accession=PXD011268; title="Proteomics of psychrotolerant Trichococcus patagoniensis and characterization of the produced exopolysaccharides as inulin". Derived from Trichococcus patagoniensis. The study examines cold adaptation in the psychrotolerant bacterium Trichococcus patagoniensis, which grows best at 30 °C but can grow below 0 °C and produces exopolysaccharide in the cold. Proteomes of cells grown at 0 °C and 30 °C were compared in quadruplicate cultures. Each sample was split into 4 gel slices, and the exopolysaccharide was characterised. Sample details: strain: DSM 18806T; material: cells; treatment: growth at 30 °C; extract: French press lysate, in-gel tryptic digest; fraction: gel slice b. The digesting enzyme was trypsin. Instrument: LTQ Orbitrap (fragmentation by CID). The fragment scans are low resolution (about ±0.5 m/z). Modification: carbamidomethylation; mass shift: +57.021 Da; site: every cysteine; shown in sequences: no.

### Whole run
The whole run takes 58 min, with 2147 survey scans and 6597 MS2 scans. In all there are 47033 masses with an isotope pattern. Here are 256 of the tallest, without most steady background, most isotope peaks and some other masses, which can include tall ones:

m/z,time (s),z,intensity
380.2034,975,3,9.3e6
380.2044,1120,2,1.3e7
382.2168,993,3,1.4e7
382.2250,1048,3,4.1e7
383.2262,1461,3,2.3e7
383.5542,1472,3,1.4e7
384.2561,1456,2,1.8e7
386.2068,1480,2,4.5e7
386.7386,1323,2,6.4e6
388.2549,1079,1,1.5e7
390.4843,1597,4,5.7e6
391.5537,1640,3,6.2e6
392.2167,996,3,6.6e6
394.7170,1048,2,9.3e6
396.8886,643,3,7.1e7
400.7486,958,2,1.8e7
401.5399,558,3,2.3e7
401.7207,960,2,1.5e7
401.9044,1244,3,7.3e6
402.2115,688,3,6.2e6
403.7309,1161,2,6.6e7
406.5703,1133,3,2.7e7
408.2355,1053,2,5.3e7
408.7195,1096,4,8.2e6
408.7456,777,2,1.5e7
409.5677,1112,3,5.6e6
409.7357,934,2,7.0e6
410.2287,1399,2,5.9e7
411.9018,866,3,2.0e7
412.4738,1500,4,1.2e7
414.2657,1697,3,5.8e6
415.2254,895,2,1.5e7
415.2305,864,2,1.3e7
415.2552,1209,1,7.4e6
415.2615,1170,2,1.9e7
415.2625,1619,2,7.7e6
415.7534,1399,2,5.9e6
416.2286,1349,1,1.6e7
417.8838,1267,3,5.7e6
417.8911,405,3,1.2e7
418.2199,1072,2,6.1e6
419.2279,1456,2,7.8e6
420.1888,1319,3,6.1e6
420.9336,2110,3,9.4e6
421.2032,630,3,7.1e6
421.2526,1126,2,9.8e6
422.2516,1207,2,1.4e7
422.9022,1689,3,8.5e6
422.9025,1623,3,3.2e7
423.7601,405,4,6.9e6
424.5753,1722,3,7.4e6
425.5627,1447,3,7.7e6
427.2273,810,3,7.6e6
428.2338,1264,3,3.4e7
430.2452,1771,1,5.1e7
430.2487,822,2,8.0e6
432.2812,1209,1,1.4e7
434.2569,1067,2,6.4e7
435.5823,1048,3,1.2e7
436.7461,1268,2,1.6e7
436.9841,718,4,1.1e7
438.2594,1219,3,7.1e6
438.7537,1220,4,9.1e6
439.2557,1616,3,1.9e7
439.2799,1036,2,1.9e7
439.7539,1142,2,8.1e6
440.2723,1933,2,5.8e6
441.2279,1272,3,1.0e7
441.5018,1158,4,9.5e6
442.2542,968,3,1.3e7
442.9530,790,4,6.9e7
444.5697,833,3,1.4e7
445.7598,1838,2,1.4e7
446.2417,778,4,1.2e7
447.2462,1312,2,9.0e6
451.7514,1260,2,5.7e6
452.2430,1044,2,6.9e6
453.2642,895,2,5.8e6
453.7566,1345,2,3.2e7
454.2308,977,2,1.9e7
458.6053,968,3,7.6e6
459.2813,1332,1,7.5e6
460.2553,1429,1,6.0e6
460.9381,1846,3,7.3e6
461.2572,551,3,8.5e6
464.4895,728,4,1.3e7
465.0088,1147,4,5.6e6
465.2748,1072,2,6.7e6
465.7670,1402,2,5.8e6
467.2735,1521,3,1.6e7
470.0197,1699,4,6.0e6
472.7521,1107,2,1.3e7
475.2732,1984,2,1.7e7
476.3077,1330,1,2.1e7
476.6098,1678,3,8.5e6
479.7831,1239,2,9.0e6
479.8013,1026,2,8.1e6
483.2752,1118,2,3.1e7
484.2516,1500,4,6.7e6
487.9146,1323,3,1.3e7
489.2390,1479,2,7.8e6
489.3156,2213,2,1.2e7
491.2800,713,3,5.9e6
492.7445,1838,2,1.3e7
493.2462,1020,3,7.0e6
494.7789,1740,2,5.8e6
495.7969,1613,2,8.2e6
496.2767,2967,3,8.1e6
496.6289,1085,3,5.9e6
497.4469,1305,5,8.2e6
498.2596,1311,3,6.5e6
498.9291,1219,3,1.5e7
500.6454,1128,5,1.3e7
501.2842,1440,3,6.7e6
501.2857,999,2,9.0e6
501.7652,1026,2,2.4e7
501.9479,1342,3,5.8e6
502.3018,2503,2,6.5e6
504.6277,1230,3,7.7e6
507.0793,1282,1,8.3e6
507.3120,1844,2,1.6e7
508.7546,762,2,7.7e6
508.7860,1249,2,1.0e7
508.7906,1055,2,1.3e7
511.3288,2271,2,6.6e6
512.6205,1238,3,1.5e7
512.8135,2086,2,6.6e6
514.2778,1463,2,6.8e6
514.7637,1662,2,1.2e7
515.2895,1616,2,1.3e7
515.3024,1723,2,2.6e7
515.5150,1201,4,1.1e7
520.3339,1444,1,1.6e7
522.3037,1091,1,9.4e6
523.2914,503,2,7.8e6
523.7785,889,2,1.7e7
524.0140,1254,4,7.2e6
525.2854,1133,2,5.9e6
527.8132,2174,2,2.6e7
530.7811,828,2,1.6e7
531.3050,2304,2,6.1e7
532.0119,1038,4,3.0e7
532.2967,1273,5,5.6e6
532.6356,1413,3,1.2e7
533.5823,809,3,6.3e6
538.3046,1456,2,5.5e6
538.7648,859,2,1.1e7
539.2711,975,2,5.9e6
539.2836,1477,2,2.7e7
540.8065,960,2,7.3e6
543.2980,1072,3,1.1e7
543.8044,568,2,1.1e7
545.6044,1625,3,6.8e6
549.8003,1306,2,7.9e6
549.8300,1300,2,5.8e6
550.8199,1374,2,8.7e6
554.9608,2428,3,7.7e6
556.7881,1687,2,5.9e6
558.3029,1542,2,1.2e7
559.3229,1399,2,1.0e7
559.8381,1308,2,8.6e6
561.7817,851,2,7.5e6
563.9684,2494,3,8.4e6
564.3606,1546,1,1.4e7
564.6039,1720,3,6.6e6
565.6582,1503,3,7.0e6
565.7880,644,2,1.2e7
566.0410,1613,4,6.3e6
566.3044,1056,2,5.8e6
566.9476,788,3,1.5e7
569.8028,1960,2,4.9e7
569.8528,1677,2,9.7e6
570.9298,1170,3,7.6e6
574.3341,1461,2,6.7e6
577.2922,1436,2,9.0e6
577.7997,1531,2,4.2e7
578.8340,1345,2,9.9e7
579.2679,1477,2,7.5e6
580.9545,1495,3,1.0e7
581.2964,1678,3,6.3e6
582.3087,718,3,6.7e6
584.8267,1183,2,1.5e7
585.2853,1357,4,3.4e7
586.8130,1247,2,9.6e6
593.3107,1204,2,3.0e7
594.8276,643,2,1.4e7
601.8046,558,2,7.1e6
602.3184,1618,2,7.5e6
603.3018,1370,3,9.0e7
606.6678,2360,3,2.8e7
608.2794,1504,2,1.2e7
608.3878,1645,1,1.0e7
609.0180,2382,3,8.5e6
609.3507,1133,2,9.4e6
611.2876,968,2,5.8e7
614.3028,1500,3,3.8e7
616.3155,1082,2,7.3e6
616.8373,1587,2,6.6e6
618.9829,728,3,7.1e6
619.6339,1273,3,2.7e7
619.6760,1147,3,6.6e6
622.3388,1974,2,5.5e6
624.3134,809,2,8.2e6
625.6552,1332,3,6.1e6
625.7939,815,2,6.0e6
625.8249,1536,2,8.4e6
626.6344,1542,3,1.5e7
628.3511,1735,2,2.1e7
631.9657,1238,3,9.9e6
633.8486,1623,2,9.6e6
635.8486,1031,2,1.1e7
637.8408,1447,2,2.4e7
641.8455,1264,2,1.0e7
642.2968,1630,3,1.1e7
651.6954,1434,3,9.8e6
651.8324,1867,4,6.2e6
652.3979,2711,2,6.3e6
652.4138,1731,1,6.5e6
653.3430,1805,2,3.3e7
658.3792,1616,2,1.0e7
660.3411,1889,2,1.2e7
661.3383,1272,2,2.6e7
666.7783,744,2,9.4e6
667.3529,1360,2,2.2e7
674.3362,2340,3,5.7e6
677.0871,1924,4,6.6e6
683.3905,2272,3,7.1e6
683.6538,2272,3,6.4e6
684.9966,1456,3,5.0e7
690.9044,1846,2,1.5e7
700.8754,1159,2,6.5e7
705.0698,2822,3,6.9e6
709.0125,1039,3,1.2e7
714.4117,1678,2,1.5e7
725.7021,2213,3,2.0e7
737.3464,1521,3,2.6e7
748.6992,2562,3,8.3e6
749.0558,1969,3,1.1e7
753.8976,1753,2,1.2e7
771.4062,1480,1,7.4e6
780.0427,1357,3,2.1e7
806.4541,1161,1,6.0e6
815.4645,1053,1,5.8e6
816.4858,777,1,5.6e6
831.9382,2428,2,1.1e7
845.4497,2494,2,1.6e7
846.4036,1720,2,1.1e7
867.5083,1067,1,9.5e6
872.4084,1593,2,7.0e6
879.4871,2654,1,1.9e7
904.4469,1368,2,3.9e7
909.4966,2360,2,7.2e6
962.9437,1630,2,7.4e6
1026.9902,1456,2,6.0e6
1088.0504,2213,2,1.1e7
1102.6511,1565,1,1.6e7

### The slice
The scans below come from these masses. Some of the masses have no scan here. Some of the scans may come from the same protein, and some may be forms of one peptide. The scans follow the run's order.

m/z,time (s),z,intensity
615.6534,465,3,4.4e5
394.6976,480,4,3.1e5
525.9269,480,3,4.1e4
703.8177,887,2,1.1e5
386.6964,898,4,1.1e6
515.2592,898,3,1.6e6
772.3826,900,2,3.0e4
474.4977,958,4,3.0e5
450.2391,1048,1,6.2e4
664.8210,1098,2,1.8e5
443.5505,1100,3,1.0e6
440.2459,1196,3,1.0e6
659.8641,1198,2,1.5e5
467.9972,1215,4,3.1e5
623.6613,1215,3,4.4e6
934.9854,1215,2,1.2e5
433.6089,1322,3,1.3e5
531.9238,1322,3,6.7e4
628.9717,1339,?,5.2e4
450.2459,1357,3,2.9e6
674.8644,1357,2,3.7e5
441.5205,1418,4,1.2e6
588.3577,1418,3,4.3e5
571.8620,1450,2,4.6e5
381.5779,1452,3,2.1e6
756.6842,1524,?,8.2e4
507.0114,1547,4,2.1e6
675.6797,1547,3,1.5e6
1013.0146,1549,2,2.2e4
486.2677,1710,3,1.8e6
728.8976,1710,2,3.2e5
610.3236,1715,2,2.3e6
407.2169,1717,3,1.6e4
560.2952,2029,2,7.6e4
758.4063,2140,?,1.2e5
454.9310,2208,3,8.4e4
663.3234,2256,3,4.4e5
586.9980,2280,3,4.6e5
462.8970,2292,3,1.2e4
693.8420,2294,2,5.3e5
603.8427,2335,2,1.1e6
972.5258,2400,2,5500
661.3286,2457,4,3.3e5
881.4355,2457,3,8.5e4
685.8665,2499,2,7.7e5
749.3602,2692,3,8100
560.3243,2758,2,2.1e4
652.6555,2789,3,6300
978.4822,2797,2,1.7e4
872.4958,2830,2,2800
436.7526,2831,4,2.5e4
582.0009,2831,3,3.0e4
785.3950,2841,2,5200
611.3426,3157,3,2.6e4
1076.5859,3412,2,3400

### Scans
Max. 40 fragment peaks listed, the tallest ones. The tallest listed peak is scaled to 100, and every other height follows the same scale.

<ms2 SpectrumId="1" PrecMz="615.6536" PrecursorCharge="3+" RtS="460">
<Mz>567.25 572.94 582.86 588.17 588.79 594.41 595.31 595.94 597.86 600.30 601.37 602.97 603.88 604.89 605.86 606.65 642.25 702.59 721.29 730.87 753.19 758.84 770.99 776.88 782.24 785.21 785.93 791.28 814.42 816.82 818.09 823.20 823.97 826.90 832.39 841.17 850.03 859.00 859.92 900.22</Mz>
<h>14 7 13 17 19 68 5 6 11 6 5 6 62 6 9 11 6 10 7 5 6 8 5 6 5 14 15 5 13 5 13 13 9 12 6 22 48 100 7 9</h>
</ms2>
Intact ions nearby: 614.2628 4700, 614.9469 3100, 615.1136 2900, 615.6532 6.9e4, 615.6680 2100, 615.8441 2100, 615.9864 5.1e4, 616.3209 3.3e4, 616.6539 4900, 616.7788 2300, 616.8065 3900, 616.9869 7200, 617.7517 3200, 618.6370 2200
Assigned peaks: nothing assigned
Rank 1: not identified

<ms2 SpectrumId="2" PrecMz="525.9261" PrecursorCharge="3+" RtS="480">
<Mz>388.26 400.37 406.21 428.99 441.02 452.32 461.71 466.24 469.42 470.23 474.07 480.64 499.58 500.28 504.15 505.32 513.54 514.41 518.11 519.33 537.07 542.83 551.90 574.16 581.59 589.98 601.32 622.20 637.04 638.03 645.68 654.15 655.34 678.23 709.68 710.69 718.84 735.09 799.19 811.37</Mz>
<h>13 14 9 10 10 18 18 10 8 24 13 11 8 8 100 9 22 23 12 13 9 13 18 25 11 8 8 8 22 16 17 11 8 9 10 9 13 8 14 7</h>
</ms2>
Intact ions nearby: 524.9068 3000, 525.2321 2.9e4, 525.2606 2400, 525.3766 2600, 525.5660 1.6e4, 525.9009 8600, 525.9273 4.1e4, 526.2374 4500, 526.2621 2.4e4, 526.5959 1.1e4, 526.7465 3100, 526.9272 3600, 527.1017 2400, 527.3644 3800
Assigned peaks: 474.07 (y4); 574.16 (y10(2+)); 678.23 (y12(2+)); 811.37 (b8); 406.21 (b8(2+)); 470.23 (b9(2+)); 551.90 (b10(2+)); 601.32 (b11(2+)); 428.99 (b4 or y11(3+)); 637.04 (y5 or b12(2+))
Rank 1: YGAHGTSHKYVAER (prob. 90%)
Source protein: Acetate kinase (ackA, A0A2T5IR71)

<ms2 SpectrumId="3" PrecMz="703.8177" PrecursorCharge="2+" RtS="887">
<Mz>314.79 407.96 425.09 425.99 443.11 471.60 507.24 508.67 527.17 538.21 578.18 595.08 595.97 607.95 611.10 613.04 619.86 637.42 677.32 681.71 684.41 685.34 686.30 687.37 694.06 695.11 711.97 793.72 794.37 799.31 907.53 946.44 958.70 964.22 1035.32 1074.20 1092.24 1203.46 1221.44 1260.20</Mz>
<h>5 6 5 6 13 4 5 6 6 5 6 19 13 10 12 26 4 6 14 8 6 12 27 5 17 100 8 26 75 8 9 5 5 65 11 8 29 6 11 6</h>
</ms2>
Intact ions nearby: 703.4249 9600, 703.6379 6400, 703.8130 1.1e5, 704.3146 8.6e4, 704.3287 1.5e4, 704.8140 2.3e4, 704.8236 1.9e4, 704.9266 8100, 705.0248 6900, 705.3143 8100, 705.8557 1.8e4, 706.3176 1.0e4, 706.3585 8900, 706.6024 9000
Assigned peaks: 607.95 (y5); 794.37 (y7); 907.53 (y8); 964.22 (y9); 1035.32 (y10); 1092.24 (y11); 1221.44 (y12); 611.10 (y12(2+)); 443.11 (b5); 613.04 (b7); 711.97 (b8); 799.31 (b9); 1074.20 (b11); 1260.20 (b13); 946.44 (y9-H2O); 425.09 (b5-H2O); 425.99 (b5-NH3); 595.08 (b7-H2O); 694.06 (b8-H2O)
Rank 1: GQEGAGIVSCDEGK (prob. 99%)
Source protein: Amidophosphoribosyltransferase (purF, A0A2T5IIH2)

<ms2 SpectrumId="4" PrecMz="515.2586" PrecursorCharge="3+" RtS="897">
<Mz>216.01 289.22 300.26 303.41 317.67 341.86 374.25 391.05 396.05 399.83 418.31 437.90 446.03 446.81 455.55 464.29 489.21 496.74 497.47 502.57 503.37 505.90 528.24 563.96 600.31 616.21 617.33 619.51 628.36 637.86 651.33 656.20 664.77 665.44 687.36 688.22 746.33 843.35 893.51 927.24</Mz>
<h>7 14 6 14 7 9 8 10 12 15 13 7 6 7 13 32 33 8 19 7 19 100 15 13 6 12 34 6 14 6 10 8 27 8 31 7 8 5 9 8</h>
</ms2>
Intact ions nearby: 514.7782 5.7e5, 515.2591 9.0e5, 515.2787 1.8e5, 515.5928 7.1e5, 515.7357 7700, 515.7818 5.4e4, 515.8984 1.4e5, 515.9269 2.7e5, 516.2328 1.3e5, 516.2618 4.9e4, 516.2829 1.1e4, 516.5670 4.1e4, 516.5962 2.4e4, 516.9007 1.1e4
Assigned peaks: 289.22 (y2); 418.31 (y3); 489.21 (y4); 617.33 (y5); 746.33 (y6); 893.51 (y7); 664.77 (y11(2+)); 216.01 (b2); 651.33 (b6); 399.83 (b7(2+)); 464.29 (b8(2+)); 528.24 (b9(2+)); 563.96 (b10(2+)); 628.36 (b11(2+)); 600.31 (y5-NH3); 455.55 (b8-H2O(2+)); 619.51 (b11-H2O(2+))
Rank 1: SKHGLQFEQAENR (prob. 99%)
Source protein: Ornithine carbamoyltransferase (C8U37_11383, A0A2T5IIQ2)

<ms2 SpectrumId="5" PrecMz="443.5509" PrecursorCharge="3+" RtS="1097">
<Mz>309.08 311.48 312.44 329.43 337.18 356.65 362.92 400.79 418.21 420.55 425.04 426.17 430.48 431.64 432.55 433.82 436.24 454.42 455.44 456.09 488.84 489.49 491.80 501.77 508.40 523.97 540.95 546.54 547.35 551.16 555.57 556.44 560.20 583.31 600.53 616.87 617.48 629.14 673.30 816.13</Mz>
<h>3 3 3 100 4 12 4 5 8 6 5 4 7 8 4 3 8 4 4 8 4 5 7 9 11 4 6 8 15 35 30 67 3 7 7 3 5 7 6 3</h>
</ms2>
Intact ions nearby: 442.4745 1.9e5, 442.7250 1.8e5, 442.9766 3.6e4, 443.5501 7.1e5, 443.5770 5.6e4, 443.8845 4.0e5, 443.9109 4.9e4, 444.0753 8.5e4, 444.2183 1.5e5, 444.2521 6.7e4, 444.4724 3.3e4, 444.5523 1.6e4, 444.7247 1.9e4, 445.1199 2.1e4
Against scan 4, the neutral mass is about 215.12 Da lighter. Moved by the same mass, divided by the ion's charge: that scan's b6 to 436.24 (b4 here), b8(2+) to 356.65 (b6(2+) here), b10(2+) to 456.09 (b8(2+) here).
Assigned peaks: 436.24 (b4); 583.31 (b5); 356.65 (b6(2+)); 456.09 (b8(2+))
Rank 1: HGLQFEQAENR (prob. 90%)
Source protein: Ornithine carbamoyltransferase (C8U37_11383, A0A2T5IIQ2)

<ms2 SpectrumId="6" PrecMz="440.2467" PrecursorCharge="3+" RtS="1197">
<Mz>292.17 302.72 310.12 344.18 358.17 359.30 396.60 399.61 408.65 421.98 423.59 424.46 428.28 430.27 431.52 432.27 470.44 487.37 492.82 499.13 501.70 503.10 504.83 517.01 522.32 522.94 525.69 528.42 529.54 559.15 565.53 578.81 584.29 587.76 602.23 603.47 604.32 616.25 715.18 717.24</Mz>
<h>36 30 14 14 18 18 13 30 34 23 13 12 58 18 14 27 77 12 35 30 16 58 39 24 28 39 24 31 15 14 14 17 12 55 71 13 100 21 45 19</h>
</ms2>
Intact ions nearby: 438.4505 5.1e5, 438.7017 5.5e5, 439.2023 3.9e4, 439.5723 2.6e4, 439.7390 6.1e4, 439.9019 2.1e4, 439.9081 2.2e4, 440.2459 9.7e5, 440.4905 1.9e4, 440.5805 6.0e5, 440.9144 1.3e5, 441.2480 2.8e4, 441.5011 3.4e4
Assigned peaks: 432.27 (y4); 503.10 (y5); 604.32 (y6); 302.72 (y6(2+)); 717.24 (y7); 359.30 (y7(2+)); 423.59 (y8(2+)); 587.76 (y11(2+)); 616.25 (y12(2+)); 602.23 (b6); 715.18 (b7); 358.17 (b7(2+)); 408.65 (b8(2+)); 501.70 (b10(2+))
Rank 1: SGSKIEITADVAK (prob. 99%)
Source protein: Ornithine carbamoyltransferase (C8U37_11383, A0A2T5IIQ2)

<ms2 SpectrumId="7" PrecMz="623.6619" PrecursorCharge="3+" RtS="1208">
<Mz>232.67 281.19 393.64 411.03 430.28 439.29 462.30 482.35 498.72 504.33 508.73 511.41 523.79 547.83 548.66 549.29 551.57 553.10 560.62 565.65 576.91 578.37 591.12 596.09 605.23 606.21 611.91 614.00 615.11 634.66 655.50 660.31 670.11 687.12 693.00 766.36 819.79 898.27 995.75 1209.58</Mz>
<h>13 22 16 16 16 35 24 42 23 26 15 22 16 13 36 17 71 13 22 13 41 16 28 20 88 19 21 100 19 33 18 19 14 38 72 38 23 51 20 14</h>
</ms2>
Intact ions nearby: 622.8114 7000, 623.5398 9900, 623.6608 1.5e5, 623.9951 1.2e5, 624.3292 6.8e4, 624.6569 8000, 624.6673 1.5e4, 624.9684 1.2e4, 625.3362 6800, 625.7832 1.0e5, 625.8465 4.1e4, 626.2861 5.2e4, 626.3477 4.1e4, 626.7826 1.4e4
Assigned peaks: 660.31 (y7); 553.10 (y17(3+)); 548.66 (b11(2+)); 1209.58 (b12); 605.23 (b12(2+))
Rank 1: IVTCHIGNGGSITAVQGGK (prob. 60%)
Source protein: Acetate kinase (ackA, A0A2T5IR71), if the peptide is right

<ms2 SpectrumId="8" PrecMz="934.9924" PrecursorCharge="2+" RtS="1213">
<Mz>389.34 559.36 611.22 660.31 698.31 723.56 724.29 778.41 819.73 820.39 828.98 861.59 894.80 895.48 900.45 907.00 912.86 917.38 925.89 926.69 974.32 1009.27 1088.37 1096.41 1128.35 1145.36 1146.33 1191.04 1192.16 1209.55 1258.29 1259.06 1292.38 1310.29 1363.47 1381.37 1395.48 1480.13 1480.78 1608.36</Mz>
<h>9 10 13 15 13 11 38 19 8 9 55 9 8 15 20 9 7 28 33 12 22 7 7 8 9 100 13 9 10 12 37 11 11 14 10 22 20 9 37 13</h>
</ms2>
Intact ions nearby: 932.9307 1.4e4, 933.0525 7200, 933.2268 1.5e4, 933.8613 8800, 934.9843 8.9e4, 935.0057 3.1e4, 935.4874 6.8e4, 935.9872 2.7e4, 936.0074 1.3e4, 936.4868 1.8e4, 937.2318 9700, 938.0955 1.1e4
Assigned peaks: 389.34 (y4); 559.36 (y6); 660.31 (y7); 917.38 (y10); 974.32 (y11); 1088.37 (y12); 1145.36 (y13); 1258.29 (y14); 1395.48 (y15); 698.31 (y15(2+)); 778.41 (y16(2+)); 828.98 (y17(2+)); 611.22 (b5); 724.29 (b6); 895.48 (b8); 1009.27 (b10); 1096.41 (b11); 1209.55 (b12); 1310.29 (b13); 1381.37 (b14); 1480.78 (b15); 900.45 (y10-NH3); 1128.35 (y13-NH3); 819.73 (y17-H2O(2+)); 1292.38 (b13-H2O); 1363.47 (b14-H2O); 925.89 (precursor-H2O(2+)); 1146.33 (y13 M+1)
Rank 1: IVTCHIGNGGSITAVQGGK (prob. 99%)
Source protein: Acetate kinase (ackA, A0A2T5IR71)

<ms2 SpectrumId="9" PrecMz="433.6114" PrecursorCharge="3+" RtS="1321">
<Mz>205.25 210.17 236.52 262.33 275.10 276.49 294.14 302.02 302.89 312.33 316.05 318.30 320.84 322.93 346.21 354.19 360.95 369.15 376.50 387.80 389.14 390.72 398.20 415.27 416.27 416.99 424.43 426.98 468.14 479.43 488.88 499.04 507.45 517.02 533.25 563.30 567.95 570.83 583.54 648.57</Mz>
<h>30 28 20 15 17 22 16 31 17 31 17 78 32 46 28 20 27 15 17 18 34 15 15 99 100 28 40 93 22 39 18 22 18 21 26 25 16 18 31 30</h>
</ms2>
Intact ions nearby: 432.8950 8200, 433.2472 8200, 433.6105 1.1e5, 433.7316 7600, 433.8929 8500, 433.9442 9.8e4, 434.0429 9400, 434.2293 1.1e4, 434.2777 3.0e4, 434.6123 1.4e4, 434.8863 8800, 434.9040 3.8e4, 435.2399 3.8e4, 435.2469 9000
Assigned peaks: 275.10 (y3); 346.21 (y4); 302.02 (y6(2+)); 415.27 (y8(2+)); 369.15 (b3); 583.54 (b5)
Rank 1: RIVTLLKEAGAK (prob. 90%)
Source protein: Amidophosphoribosyltransferase (purF, A0A2T5IIH2)

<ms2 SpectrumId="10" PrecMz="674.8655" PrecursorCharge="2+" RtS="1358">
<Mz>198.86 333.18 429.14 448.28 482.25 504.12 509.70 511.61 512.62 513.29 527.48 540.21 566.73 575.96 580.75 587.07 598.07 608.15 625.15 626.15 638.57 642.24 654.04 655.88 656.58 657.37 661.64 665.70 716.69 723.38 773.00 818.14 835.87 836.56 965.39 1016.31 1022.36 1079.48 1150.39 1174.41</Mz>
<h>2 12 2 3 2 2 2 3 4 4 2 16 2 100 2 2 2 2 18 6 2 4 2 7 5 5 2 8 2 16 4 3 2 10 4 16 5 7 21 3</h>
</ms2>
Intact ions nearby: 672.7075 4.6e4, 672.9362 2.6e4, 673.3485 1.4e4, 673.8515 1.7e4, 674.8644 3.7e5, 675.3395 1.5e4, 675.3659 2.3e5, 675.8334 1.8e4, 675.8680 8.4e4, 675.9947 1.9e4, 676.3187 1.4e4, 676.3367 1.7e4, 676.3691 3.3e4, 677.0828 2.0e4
Assigned peaks: 333.18 (y3); 448.28 (y4); 723.38 (y6); 836.56 (y7); 965.39 (y8); 1022.36 (y9); 511.61 (y9(2+)); 1079.48 (y10); 540.21 (y10(2+)); 1150.39 (y11); 625.15 (y12(2+)); 513.29 (b6); 1016.31 (b10); 1174.41 (b12); 608.15 (b7-H2O); 575.96 (y11(2+) or y5); 665.70 (precursor-H2O(2+))
Rank 1: VVAGGEIFKDSAR (prob. 99%)
Source protein: Acetate kinase (ackA, A0A2T5IR71)

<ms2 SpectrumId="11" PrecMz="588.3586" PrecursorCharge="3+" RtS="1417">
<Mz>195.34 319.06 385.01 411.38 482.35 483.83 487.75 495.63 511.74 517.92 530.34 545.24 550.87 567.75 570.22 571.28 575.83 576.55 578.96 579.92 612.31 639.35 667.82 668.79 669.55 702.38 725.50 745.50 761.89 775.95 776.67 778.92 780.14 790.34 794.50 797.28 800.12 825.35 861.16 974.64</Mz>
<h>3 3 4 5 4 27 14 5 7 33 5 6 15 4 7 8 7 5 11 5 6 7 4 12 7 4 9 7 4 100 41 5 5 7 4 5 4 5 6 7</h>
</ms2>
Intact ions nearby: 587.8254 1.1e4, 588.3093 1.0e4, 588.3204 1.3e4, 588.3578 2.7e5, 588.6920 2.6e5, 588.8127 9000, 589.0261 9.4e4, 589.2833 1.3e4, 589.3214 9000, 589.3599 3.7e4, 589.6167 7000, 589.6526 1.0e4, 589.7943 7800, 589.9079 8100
Assigned peaks: 411.38 (y3); 639.35 (y5); 483.83 (y9(2+)); 612.31 (y11(2+)); 668.79 (y12(2+)); 725.50 (y13(2+)); 775.95 (y14(2+)); 517.92 (y14(3+)); 550.87 (y15(3+)); 745.50 (b14(2+))
Rank 1: IVTLLKEAGAKEVHVR (prob. 99%)
Source protein: Amidophosphoribosyltransferase (purF, A0A2T5IIH2)

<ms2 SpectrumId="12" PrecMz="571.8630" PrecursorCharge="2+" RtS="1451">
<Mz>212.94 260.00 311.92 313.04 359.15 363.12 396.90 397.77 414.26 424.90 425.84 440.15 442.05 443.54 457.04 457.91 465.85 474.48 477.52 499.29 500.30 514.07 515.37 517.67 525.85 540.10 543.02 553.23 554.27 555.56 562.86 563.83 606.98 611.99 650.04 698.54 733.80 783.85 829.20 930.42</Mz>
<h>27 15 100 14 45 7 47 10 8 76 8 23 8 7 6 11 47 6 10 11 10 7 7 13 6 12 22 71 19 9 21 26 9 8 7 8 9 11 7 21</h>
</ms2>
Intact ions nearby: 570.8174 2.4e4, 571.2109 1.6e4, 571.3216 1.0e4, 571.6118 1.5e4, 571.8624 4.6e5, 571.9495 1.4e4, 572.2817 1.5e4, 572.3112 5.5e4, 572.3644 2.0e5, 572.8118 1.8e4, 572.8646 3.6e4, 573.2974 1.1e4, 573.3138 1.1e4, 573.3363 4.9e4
Assigned peaks: 359.15 (y7(2+)); 829.20 (y8); 930.42 (y9); 465.85 (y9(2+)); 515.37 (y10(2+)); 212.94 (b2); 540.10 (b5); 457.04 (y5-H2O); 562.86 (precursor-H2O(2+))
Rank 1: IVTLLKEAGAK (prob. 95%)
Source protein: Amidophosphoribosyltransferase (purF, A0A2T5IIH2)

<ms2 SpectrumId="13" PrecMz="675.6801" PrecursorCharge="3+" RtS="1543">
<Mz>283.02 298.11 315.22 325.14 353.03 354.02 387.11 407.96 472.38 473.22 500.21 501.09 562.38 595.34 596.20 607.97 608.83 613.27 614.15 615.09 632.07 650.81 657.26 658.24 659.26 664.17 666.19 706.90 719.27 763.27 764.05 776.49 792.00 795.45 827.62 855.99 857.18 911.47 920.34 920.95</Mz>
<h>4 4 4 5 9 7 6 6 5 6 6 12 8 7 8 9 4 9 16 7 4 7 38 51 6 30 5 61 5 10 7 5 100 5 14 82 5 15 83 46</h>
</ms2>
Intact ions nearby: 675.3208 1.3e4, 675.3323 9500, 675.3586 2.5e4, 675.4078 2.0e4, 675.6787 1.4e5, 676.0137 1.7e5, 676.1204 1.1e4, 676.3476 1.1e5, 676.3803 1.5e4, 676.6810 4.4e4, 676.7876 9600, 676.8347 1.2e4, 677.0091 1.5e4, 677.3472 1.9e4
Assigned peaks: 657.26 (y11(2+)); 706.90 (y12(2+)); 763.27 (y13(2+)); 792.00 (y14(2+)); 827.62 (y15(2+)); 855.99 (y16(2+)); 920.34 (y17(2+)); 315.22 (b3); 500.21 (b6); 613.27 (b7); 911.47 (y17-H2O(2+)); 298.11 (b3-NH3); 595.34 (b7-H2O); 596.20 (b7-NH3); 614.15 (y10(2+) or y17(3+))
Rank 1: GQEGAGIVSCDEGKLLVHR (prob. 99%)
Source protein: Amidophosphoribosyltransferase (purF, A0A2T5IIH2)

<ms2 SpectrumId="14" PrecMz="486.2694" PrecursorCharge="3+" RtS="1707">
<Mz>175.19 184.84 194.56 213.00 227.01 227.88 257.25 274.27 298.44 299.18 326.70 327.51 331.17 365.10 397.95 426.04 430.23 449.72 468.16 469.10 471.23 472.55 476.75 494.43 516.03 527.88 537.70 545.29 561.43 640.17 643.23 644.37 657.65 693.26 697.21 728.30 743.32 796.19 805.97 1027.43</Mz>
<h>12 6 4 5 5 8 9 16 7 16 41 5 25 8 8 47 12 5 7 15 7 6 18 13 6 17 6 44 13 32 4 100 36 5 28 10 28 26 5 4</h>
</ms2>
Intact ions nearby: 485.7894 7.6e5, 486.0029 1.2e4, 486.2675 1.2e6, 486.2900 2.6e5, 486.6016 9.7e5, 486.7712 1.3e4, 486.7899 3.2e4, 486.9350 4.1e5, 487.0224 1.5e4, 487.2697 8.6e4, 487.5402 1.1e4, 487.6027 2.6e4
Assigned peaks: 728.30 (y6); 471.23 (y8(2+)); 527.88 (y9(2+)); 657.65 (y11(2+)); 693.26 (y12(2+)); 365.10 (b7(2+) or y6(2+))
Rank 1: AAEMLGRPIEELK (prob. 90%)
Source protein: Acetate kinase (ackA, A0A2T5IR71)

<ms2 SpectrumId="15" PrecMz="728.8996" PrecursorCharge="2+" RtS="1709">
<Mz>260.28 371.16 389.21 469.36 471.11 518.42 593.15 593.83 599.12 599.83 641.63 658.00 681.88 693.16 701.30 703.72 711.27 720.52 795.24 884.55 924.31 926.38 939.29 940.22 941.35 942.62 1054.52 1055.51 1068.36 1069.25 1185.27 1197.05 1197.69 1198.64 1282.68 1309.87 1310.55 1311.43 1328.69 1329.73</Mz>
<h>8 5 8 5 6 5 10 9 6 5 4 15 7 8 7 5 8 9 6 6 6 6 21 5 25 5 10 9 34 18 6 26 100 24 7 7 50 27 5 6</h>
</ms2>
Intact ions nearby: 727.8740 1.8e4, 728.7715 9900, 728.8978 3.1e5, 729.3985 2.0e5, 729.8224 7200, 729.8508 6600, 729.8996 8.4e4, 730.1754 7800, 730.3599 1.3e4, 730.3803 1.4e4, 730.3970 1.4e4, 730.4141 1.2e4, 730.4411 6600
The same neutral mass as scan 14, at another charge and at about the same time. Shared peaks include that scan's y8(2+), y11(2+) and y12(2+).
Assigned peaks: 260.28 (y2); 389.21 (y3); 518.42 (y4); 884.55 (y7); 941.35 (y8); 471.11 (y8(2+)); 1054.52 (y9); 593.15 (y10(2+)); 658.00 (y11(2+)); 693.16 (y12(2+)); 939.29 (b9); 1068.36 (b10); 1197.69 (b11); 1310.55 (b12); 371.16 (y3-H2O); 924.31 (y8-NH3); 701.30 (a7); 1282.68 (a12); 940.22 (b9 M+1); 1069.25 (b10 M+1); 1198.64 (b11 M+1); 1311.43 (b12 M+1)
Rank 1: AAEMLGRPIEELK (prob. 99%)
Source protein: Acetate kinase (ackA, A0A2T5IR71)

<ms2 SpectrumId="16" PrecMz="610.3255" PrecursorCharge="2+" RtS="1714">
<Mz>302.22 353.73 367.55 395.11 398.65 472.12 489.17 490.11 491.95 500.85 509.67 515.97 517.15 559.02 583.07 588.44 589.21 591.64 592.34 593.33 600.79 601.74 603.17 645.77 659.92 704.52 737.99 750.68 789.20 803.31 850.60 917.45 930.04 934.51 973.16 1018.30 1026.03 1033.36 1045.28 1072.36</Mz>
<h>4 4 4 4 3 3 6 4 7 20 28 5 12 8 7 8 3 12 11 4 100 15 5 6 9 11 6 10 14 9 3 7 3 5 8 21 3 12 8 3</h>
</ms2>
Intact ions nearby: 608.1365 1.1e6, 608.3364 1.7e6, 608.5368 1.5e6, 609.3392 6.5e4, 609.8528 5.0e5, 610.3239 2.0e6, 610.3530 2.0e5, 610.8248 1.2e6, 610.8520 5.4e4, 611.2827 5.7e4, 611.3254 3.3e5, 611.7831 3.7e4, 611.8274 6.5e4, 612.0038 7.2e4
Assigned peaks: 704.52 (y6); 803.31 (y7); 934.51 (y8); 1033.36 (y9); 517.15 (y9(2+)); 515.97 (b5); 1045.28 (b10); 917.45 (y8-NH3); 603.17 (a6)
Rank 1: SVVMVDDSIVR (prob. 99%)
Source protein: Amidophosphoribosyltransferase (purF, A0A2T5IIH2)

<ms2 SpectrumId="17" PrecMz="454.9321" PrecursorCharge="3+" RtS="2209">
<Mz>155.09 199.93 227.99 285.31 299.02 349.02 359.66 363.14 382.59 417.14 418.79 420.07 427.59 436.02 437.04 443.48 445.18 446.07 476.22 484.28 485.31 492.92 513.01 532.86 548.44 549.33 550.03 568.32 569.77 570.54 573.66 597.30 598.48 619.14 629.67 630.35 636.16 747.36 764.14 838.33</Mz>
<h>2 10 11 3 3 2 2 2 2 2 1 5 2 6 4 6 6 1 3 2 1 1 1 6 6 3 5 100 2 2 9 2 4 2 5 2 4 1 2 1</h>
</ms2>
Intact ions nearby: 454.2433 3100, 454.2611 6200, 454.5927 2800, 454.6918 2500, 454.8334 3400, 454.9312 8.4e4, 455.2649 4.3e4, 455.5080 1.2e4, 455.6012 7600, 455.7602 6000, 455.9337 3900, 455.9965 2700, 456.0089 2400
Assigned peaks: 420.07 (y7(2+)); 476.22 (y8(2+)); 532.86 (y9(2+)); 568.32 (y10(2+)); 227.99 (b2); 299.02 (b3); 199.93 (a2)
Rank 1: NIALLFEKASTR (prob. 90%)
Source protein: Ornithine carbamoyltransferase (C8U37_11383, A0A2T5IIQ2)

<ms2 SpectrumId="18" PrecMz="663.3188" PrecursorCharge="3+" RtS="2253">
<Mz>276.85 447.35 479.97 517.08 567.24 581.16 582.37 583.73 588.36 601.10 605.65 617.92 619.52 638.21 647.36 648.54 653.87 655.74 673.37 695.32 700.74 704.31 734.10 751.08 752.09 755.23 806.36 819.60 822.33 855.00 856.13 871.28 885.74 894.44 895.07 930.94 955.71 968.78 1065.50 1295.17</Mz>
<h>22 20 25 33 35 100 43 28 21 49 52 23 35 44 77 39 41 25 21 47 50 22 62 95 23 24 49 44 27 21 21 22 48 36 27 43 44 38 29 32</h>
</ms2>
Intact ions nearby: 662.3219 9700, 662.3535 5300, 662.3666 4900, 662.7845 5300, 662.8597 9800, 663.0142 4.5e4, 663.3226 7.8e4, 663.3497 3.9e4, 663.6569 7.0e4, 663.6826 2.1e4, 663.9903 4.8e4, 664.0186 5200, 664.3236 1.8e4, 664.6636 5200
Assigned peaks: 479.97 (y4); 581.16 (y5); 751.08 (y7); 822.33 (y8); 517.08 (y10(2+)); 567.24 (y11(2+)); 894.44 (y17(2+)); 583.73 (b11(2+)); 619.52 (b12(2+)); 704.31 (b14(2+)); 755.23 (b15(2+)); 695.32 (b14-H2O(2+)); 819.60 (b16-H2O(2+)); 752.09 (y7 M+1)
Rank 1: SIDTSM[Oxidation]GFTPLAGITM[Oxidation]GTR (prob. 90%)
Source protein: Acetate kinase (ackA, A0A2T5IR71)

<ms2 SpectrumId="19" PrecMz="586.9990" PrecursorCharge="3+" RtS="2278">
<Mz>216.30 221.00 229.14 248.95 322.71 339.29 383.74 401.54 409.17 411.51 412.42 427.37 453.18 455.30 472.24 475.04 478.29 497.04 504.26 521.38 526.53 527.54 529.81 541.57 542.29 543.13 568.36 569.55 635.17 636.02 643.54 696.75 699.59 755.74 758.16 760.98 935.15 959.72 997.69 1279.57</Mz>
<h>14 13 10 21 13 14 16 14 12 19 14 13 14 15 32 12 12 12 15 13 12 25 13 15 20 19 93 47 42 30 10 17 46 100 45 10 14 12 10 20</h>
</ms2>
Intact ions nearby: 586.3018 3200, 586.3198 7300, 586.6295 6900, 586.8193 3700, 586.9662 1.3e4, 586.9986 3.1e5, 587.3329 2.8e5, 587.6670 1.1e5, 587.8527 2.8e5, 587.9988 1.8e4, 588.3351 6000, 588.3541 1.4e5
Assigned peaks: 472.24 (y8(2+)); 635.17 (y11(2+)); 699.59 (y12(2+)); 755.74 (y13(2+)); 248.95 (b2); 409.17 (b7(2+)); 529.81 (b9(2+)); 229.14 (y2-NH3); 221.00 (a2)
Rank 1: TFIQPTQELRELGVK (prob. 90%)
Source protein: Amidophosphoribosyltransferase (purF, A0A2T5IIH2)

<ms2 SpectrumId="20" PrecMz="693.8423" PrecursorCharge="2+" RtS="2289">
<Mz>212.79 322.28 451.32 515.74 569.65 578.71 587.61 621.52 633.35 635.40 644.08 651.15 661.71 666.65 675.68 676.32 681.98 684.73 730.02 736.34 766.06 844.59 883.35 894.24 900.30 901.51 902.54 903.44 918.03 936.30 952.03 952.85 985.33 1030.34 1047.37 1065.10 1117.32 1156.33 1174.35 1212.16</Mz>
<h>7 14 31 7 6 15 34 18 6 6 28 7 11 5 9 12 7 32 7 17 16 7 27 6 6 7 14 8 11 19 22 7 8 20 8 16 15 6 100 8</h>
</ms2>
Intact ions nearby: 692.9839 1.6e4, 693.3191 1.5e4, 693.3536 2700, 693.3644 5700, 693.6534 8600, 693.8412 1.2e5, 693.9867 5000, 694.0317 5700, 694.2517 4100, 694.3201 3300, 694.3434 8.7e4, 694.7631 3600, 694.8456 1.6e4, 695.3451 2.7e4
Assigned peaks: 322.28 (y2); 451.32 (y3); 736.34 (y6); 883.35 (y7); 1030.34 (y8); 515.74 (y8(2+)); 1117.32 (y9); 1174.35 (y10); 587.61 (y10(2+)); 644.08 (y11(2+)); 212.79 (b2); 651.15 (b6); 766.06 (b7); 936.30 (b9); 1156.33 (y10-H2O); 578.71 (y10-H2O(2+)); 635.40 (y11-H2O(2+)); 633.35 (b6-H2O); 1047.37 (b10-H2O); 684.73 (precursor-H2O(2+))
Rank 1: VLGSM[Oxidation]FDGIEFR (prob. 99%)
Source protein: Ornithine carbamoyltransferase (C8U37_11383, A0A2T5IIQ2)

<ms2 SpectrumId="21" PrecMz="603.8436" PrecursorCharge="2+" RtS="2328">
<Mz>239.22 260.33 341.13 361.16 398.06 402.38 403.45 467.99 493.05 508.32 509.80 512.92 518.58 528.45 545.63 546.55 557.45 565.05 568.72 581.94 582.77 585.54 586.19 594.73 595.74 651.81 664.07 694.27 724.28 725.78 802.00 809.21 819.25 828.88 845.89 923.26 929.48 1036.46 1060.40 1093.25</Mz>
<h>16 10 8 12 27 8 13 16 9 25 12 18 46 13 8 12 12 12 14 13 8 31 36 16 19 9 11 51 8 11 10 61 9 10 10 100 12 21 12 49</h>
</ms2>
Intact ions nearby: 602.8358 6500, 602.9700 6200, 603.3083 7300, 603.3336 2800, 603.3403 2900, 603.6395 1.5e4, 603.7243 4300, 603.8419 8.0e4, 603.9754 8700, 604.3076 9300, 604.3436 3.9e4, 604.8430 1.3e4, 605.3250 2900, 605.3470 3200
Assigned peaks: 361.16 (y3); 508.32 (y4); 694.27 (y6); 809.21 (y7); 923.26 (y8); 1036.46 (y9); 518.58 (y9(2+)); 1093.25 (y10); 398.06 (b4); 512.92 (b5); 1060.40 (b10); 594.73 (precursor-H2O(2+))
Rank 1: IGLNDSVFTIK (prob. 99%)
Source protein: Acetate kinase (ackA, A0A2T5IR71)

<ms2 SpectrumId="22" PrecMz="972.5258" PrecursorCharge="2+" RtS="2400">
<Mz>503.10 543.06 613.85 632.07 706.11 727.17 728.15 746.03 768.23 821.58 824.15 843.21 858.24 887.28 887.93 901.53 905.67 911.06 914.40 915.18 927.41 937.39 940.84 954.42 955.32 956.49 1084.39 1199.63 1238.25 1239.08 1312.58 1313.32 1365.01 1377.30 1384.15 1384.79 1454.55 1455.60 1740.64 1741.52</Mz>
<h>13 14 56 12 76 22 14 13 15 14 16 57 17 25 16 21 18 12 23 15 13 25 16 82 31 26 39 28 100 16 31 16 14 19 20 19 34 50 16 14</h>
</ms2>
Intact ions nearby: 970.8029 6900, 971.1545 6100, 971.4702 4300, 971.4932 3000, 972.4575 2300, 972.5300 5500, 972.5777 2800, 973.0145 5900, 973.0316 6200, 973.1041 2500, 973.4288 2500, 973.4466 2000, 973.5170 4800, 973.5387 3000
Assigned peaks: 706.11 (y6); 843.21 (y7); 914.40 (y8); 1084.39 (y10); 1199.63 (y11); 1312.58 (y12); 1454.55 (y14); 901.53 (y17(2+)); 632.07 (b7); 1238.25 (b13); 1740.64 (b17); 768.23 (y15-H2O(2+)); 543.06 (b6-H2O); 727.17 (b8-H2O); 1239.08 (b13 M+1); 1741.52 (b17 M+1)
Rank 1: AAFTVAAIDLGAHPEYLGK (prob. 99%)
Source protein: Ornithine carbamoyltransferase (C8U37_11383, A0A2T5IIQ2)

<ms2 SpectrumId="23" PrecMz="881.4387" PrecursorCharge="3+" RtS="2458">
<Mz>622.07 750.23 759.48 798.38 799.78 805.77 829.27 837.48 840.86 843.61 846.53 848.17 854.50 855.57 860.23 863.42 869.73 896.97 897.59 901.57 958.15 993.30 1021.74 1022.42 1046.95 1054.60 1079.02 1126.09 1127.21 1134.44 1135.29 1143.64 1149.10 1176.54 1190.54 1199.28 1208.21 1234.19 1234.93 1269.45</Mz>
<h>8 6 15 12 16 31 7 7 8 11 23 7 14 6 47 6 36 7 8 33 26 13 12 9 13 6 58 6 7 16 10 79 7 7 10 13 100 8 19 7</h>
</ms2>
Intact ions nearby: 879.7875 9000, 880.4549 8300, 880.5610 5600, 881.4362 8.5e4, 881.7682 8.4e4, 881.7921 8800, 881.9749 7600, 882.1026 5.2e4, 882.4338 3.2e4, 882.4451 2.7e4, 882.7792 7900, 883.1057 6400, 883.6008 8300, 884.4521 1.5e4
Assigned peaks: 798.38 (y6); 897.59 (y7); 622.07 (y10(2+)); 759.48 (y13(2+)); 901.57 (y15(2+)); 958.15 (y16(2+)); 1022.42 (y18(2+)); 1079.02 (y19(2+)); 1143.64 (y20(2+)); 1208.21 (y21(2+)); 805.77 (y21(3+)); 843.61 (y22(3+)); 1234.93 (b22(2+)); 1199.28 (y21-H2O(2+)); 799.78 (b15-H2O(2+) or y21-H2O(3+))
Rank 1: NLEENGAIFHSTSDTEVLM[Oxidation]HLIR (prob. 99%)
Source protein: Amidophosphoribosyltransferase (purF, A0A2T5IIH2)

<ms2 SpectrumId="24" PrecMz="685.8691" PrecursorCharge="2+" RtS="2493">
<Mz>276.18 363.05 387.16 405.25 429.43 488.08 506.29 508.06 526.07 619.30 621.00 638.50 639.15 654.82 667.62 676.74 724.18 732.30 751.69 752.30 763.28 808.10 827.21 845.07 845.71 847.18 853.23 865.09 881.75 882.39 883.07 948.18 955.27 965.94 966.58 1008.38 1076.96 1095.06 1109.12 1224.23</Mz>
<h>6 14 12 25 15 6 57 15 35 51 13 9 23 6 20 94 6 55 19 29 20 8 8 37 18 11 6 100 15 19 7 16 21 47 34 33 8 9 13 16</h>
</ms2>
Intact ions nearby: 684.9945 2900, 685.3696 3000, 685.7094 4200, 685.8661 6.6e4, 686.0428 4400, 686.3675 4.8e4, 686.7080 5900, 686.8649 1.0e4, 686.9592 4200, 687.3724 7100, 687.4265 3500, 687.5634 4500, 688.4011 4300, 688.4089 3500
Assigned peaks: 276.18 (y2); 405.25 (y3); 506.29 (y4); 619.30 (y5); 732.30 (y6); 845.07 (y7); 1008.38 (y8); 363.05 (b4); 526.07 (b5); 639.15 (b6); 752.30 (b7); 966.58 (b9); 387.16 (y3-H2O); 488.08 (y4-H2O); 508.06 (b5-H2O); 847.18 (b8-H2O); 724.18 (a7); 676.74 (precursor-H2O(2+))
Rank 1: GGFTYILLTEEK (prob. 99%)
Source protein: Amidophosphoribosyltransferase (purF, A0A2T5IIH2)

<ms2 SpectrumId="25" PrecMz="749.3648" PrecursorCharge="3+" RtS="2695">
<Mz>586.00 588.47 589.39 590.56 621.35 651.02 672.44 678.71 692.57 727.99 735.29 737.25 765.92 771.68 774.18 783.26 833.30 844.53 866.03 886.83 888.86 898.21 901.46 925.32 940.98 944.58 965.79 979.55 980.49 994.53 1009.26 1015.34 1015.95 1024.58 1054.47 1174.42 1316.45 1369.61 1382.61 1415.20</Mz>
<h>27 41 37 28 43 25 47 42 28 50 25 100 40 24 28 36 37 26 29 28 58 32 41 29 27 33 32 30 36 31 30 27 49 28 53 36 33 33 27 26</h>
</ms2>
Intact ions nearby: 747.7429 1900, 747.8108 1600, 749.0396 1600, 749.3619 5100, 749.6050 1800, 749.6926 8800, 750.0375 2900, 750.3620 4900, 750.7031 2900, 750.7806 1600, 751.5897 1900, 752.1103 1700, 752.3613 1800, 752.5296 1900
Assigned peaks: 621.35 (y5); 1174.42 (y10); 901.46 (y16(2+)); 965.79 (y17(2+)); 1015.95 (y18(2+)); 898.21 (b17(2+))
Rank 1: ESVEDTAKVLGSM[Oxidation]FDGIEFR (prob. 90%)
Source protein: Ornithine carbamoyltransferase (C8U37_11383, A0A2T5IIQ2)

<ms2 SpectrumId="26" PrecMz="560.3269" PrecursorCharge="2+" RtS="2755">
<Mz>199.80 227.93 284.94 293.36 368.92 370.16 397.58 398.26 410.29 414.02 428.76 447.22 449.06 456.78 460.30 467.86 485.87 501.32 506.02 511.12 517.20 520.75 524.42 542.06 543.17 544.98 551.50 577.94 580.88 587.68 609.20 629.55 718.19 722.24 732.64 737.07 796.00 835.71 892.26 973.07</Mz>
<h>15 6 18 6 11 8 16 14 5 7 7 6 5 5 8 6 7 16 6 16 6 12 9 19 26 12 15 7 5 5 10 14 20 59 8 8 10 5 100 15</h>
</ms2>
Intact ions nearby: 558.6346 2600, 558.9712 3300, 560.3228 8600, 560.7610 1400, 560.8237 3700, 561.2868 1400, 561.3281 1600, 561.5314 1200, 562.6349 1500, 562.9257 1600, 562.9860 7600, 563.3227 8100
Assigned peaks: 609.20 (y5); 722.24 (y6); 892.26 (y8); 227.93 (b2); 284.94 (b3); 398.26 (b4); 511.12 (b5); 199.80 (a2)
Rank 1: NLGLISEVFK (prob. 99%)
Source protein: Amidophosphoribosyltransferase (purF, A0A2T5IIH2)

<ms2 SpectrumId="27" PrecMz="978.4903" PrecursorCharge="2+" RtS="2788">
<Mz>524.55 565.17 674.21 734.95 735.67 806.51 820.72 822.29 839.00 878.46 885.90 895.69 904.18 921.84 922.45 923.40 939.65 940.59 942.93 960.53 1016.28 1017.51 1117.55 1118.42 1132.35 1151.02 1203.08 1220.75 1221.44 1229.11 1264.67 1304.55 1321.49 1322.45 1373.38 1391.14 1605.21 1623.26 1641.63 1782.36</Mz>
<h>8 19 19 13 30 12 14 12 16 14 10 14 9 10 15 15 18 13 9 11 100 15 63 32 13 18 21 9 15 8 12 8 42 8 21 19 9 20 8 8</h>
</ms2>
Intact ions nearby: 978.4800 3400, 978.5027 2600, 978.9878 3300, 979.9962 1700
Assigned peaks: 565.17 (y5); 806.51 (y8); 1016.28 (y10); 1117.55 (y11); 1264.67 (y12); 1321.49 (y13); 820.72 (y16(2+)); 878.46 (y17(2+)); 839.00 (b8); 1221.44 (b12); 1304.55 (y13-NH3); 674.21 (b7-H2O); 922.45 (b9-H2O); 1132.35 (b11-H2O); 1118.42 (y11 M+1); 1322.45 (y13 M+1)
Rank 1: SIDTSMGFTPLAGITMGTR (prob. 99%)
Source protein: Acetate kinase (ackA, A0A2T5IR71)

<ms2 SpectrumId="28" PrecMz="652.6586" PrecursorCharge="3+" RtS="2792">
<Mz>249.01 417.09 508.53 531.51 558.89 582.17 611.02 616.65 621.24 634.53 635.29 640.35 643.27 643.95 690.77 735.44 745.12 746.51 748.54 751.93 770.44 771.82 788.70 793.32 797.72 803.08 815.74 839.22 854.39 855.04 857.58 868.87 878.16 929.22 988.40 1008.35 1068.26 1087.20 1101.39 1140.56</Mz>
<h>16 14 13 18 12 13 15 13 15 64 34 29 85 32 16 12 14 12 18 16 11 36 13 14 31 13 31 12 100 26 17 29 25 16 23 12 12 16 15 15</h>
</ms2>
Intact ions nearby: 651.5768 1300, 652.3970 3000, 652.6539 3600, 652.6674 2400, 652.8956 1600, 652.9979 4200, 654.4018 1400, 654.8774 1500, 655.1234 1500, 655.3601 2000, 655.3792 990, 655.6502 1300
Assigned peaks: 735.44 (y7); 770.44 (y15(2+)); 417.09 (b4); 839.22 (b8)
Rank 1: SIDTSMGFTPLAGITMGTR (prob. 90%)
Source protein: Acetate kinase (ackA, A0A2T5IR71)

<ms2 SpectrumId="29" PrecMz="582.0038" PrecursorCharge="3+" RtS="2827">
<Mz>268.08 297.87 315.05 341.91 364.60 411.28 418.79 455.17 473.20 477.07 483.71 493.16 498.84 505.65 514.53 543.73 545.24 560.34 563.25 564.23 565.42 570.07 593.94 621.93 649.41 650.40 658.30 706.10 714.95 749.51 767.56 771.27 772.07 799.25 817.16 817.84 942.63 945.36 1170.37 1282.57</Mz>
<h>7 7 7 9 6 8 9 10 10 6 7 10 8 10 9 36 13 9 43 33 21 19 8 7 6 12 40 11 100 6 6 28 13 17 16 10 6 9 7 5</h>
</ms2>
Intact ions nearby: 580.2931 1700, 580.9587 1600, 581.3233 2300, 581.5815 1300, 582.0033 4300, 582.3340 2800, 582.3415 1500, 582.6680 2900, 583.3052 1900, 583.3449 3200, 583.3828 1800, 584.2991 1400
Assigned peaks: 817.16 (y7); 945.36 (y8); 473.20 (y8(2+)); 593.94 (y10(2+)); 658.30 (y11(2+)); 714.95 (y12(2+)); 477.07 (y12(3+)); 771.27 (y13(2+)); 514.53 (y13(3+)); 543.73 (y14(3+)); 649.41 (y11-H2O(2+)); 297.87 (b3-H2O); 455.17 (b8-H2O(2+)); 563.25 (b10-H2O(2+)); 706.10 (y12-H2O(2+) or y12-NH3(2+)); 799.25 (b7 or b14(2+))
Rank 1: DSLIEKIKESLNQVK (prob. 99%)
Source protein: Amidophosphoribosyltransferase (purF, A0A2T5IIH2)

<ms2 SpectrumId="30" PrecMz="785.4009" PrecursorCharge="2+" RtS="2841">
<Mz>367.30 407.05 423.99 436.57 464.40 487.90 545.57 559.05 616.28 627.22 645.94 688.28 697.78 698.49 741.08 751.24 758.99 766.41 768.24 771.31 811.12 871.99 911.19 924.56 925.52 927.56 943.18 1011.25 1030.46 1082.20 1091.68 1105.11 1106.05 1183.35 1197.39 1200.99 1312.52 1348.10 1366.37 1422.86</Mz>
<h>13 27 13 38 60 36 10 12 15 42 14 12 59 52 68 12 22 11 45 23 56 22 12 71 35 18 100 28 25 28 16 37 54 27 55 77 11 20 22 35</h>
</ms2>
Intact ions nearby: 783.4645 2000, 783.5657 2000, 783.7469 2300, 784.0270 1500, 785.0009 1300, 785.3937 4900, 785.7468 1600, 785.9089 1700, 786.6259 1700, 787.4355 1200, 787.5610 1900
Assigned peaks: 627.22 (y5); 811.12 (y7); 924.56 (y8); 1011.25 (y9); 1082.20 (y10); 1197.39 (y11); 487.90 (b5); 559.05 (b6); 645.94 (b7); 758.99 (b8); 871.99 (b9); 943.18 (b10); 1106.05 (b11); 1366.37 (b13); 741.08 (b8-H2O); 925.52 (y8 M+1)
Rank 1: SGDIDASLIAYLM[Oxidation]GK (prob. 99%)
Source protein: Acetate kinase (ackA, A0A2T5IR71)

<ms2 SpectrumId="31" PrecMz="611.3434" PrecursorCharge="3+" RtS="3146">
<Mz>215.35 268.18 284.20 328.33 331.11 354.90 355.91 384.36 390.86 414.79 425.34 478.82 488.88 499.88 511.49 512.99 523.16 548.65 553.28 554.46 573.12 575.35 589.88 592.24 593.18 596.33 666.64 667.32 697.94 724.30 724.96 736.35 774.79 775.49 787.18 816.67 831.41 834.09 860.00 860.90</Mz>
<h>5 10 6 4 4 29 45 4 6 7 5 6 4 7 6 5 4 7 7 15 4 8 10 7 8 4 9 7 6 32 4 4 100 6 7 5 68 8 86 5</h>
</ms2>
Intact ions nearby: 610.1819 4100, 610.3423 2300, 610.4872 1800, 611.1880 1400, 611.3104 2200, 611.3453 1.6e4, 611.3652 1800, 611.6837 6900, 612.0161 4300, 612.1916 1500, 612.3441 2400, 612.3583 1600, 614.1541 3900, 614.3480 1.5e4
Assigned peaks: 488.88 (y8(2+)); 553.28 (y9(2+)); 724.30 (y12(2+)); 774.79 (y13(2+)); 831.41 (y14(2+)); 860.00 (y15(2+)); 284.20 (b3)
Rank 1: LGITDINEFVDILNKK (prob. 99%)
Source protein: Acetate kinase (ackA, A0A2T5IR71)

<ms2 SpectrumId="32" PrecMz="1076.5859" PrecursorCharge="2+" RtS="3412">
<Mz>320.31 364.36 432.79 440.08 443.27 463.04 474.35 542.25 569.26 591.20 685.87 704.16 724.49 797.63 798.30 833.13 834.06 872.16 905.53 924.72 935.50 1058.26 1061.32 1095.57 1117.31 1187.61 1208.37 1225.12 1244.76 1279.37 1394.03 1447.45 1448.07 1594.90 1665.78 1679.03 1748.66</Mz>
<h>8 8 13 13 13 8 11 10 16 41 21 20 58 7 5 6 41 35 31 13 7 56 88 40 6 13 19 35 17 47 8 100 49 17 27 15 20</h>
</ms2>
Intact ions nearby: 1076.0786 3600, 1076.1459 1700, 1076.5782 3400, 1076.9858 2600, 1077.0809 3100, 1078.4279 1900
Assigned peaks: nothing assigned
Rank 1: no peptide assigned

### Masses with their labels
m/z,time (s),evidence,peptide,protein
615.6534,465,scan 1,no label,-
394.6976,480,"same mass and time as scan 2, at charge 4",YGAHGTSHKYVAER,ackA
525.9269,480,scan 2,YGAHGTSHKYVAER,ackA
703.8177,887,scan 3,GQEGAGIVSCDEGK,purF
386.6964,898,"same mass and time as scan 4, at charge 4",SKHGLQFEQAENR,Ornithine carbamoyltransferase (A0A2T5IIQ2)
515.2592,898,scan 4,SKHGLQFEQAENR,Ornithine carbamoyltransferase (A0A2T5IIQ2)
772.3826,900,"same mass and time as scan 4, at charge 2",SKHGLQFEQAENR,Ornithine carbamoyltransferase (A0A2T5IIQ2)
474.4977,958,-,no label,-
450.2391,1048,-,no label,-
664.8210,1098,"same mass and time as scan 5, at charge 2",HGLQFEQAENR,Ornithine carbamoyltransferase (A0A2T5IIQ2)
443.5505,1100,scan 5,HGLQFEQAENR,Ornithine carbamoyltransferase (A0A2T5IIQ2)
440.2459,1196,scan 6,SGSKIEITADVAK,Ornithine carbamoyltransferase (A0A2T5IIQ2)
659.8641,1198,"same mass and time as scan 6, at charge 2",SGSKIEITADVAK,Ornithine carbamoyltransferase (A0A2T5IIQ2)
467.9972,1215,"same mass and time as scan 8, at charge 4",IVTCHIGNGGSITAVQGGK,ackA
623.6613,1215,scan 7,IVTCHIGNGGSITAVQGGK (uncertain),"ackA, if the peptide is right"
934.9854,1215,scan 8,IVTCHIGNGGSITAVQGGK,ackA
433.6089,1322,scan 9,RIVTLLKEAGAK,purF
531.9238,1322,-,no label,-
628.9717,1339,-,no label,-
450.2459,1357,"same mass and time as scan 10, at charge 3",VVAGGEIFKDSAR,ackA
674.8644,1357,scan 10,VVAGGEIFKDSAR,ackA
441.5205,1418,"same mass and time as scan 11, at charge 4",IVTLLKEAGAKEVHVR,purF
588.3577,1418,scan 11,IVTLLKEAGAKEVHVR,purF
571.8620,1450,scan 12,IVTLLKEAGAK,purF
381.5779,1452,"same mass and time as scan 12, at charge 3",IVTLLKEAGAK,purF
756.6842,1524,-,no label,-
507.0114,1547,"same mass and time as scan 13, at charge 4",GQEGAGIVSCDEGKLLVHR,purF
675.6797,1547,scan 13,GQEGAGIVSCDEGKLLVHR,purF
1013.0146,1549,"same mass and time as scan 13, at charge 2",GQEGAGIVSCDEGKLLVHR,purF
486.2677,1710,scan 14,AAEMLGRPIEELK,ackA
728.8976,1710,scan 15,AAEMLGRPIEELK,ackA
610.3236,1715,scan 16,SVVMVDDSIVR,purF
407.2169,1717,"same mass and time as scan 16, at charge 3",SVVMVDDSIVR,purF
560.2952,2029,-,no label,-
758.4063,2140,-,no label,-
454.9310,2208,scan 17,NIALLFEKASTR,Ornithine carbamoyltransferase (A0A2T5IIQ2)
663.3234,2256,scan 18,SIDTSM[Oxidation]GFTPLAGITM[Oxidation]GTR,ackA
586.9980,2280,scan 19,TFIQPTQELRELGVK,purF
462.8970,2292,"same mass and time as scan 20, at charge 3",VLGSM[Oxidation]FDGIEFR,Ornithine carbamoyltransferase (A0A2T5IIQ2)
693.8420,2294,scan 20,VLGSM[Oxidation]FDGIEFR,Ornithine carbamoyltransferase (A0A2T5IIQ2)
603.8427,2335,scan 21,IGLNDSVFTIK,ackA
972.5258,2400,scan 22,AAFTVAAIDLGAHPEYLGK,Ornithine carbamoyltransferase (A0A2T5IIQ2)
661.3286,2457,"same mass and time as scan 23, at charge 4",NLEENGAIFHSTSDTEVLM[Oxidation]HLIR,purF
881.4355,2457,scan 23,NLEENGAIFHSTSDTEVLM[Oxidation]HLIR,purF
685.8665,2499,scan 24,GGFTYILLTEEK,purF
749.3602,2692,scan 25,ESVEDTAKVLGSM[Oxidation]FDGIEFR,Ornithine carbamoyltransferase (A0A2T5IIQ2)
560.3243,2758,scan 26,NLGLISEVFK,purF
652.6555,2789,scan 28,SIDTSMGFTPLAGITMGTR,ackA
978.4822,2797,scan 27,SIDTSMGFTPLAGITMGTR,ackA
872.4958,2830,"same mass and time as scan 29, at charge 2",DSLIEKIKESLNQVK,purF
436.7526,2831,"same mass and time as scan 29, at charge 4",DSLIEKIKESLNQVK,purF
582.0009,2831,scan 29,DSLIEKIKESLNQVK,purF
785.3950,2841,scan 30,SGDIDASLIAYLM[Oxidation]GK,ackA
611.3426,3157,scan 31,LGITDINEFVDILNKK,ackA
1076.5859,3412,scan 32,no label,-

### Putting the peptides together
- Scans 2, 8, 10, 14, 15, 18, 21, 27, 28, 30 and 31: 8 peptides of Acetate kinase (ackA, A0A2T5IR71). These scans cover residues 35-45, 91-103 and 176-271 of its 396 residues. Scan 7 may belong here too.
- Scans 3, 9, 11, 12, 13, 16, 19, 23, 24, 26 and 29: 11 peptides of Amidophosphoribosyltransferase (purF, A0A2T5IIH2). These scans cover residues 38-66, 125-147, 152-178, 325-339, 353-363 and 369-385 of its 486 residues.
- Scans 4, 5, 6, 17, 20, 22 and 25: 7 peptides of Ornithine carbamoyltransferase (C8U37_11383, A0A2T5IIQ2). These scans cover residues 59-70, 73-91, 100-119, 219-231 and 316-328 of its 348 residues.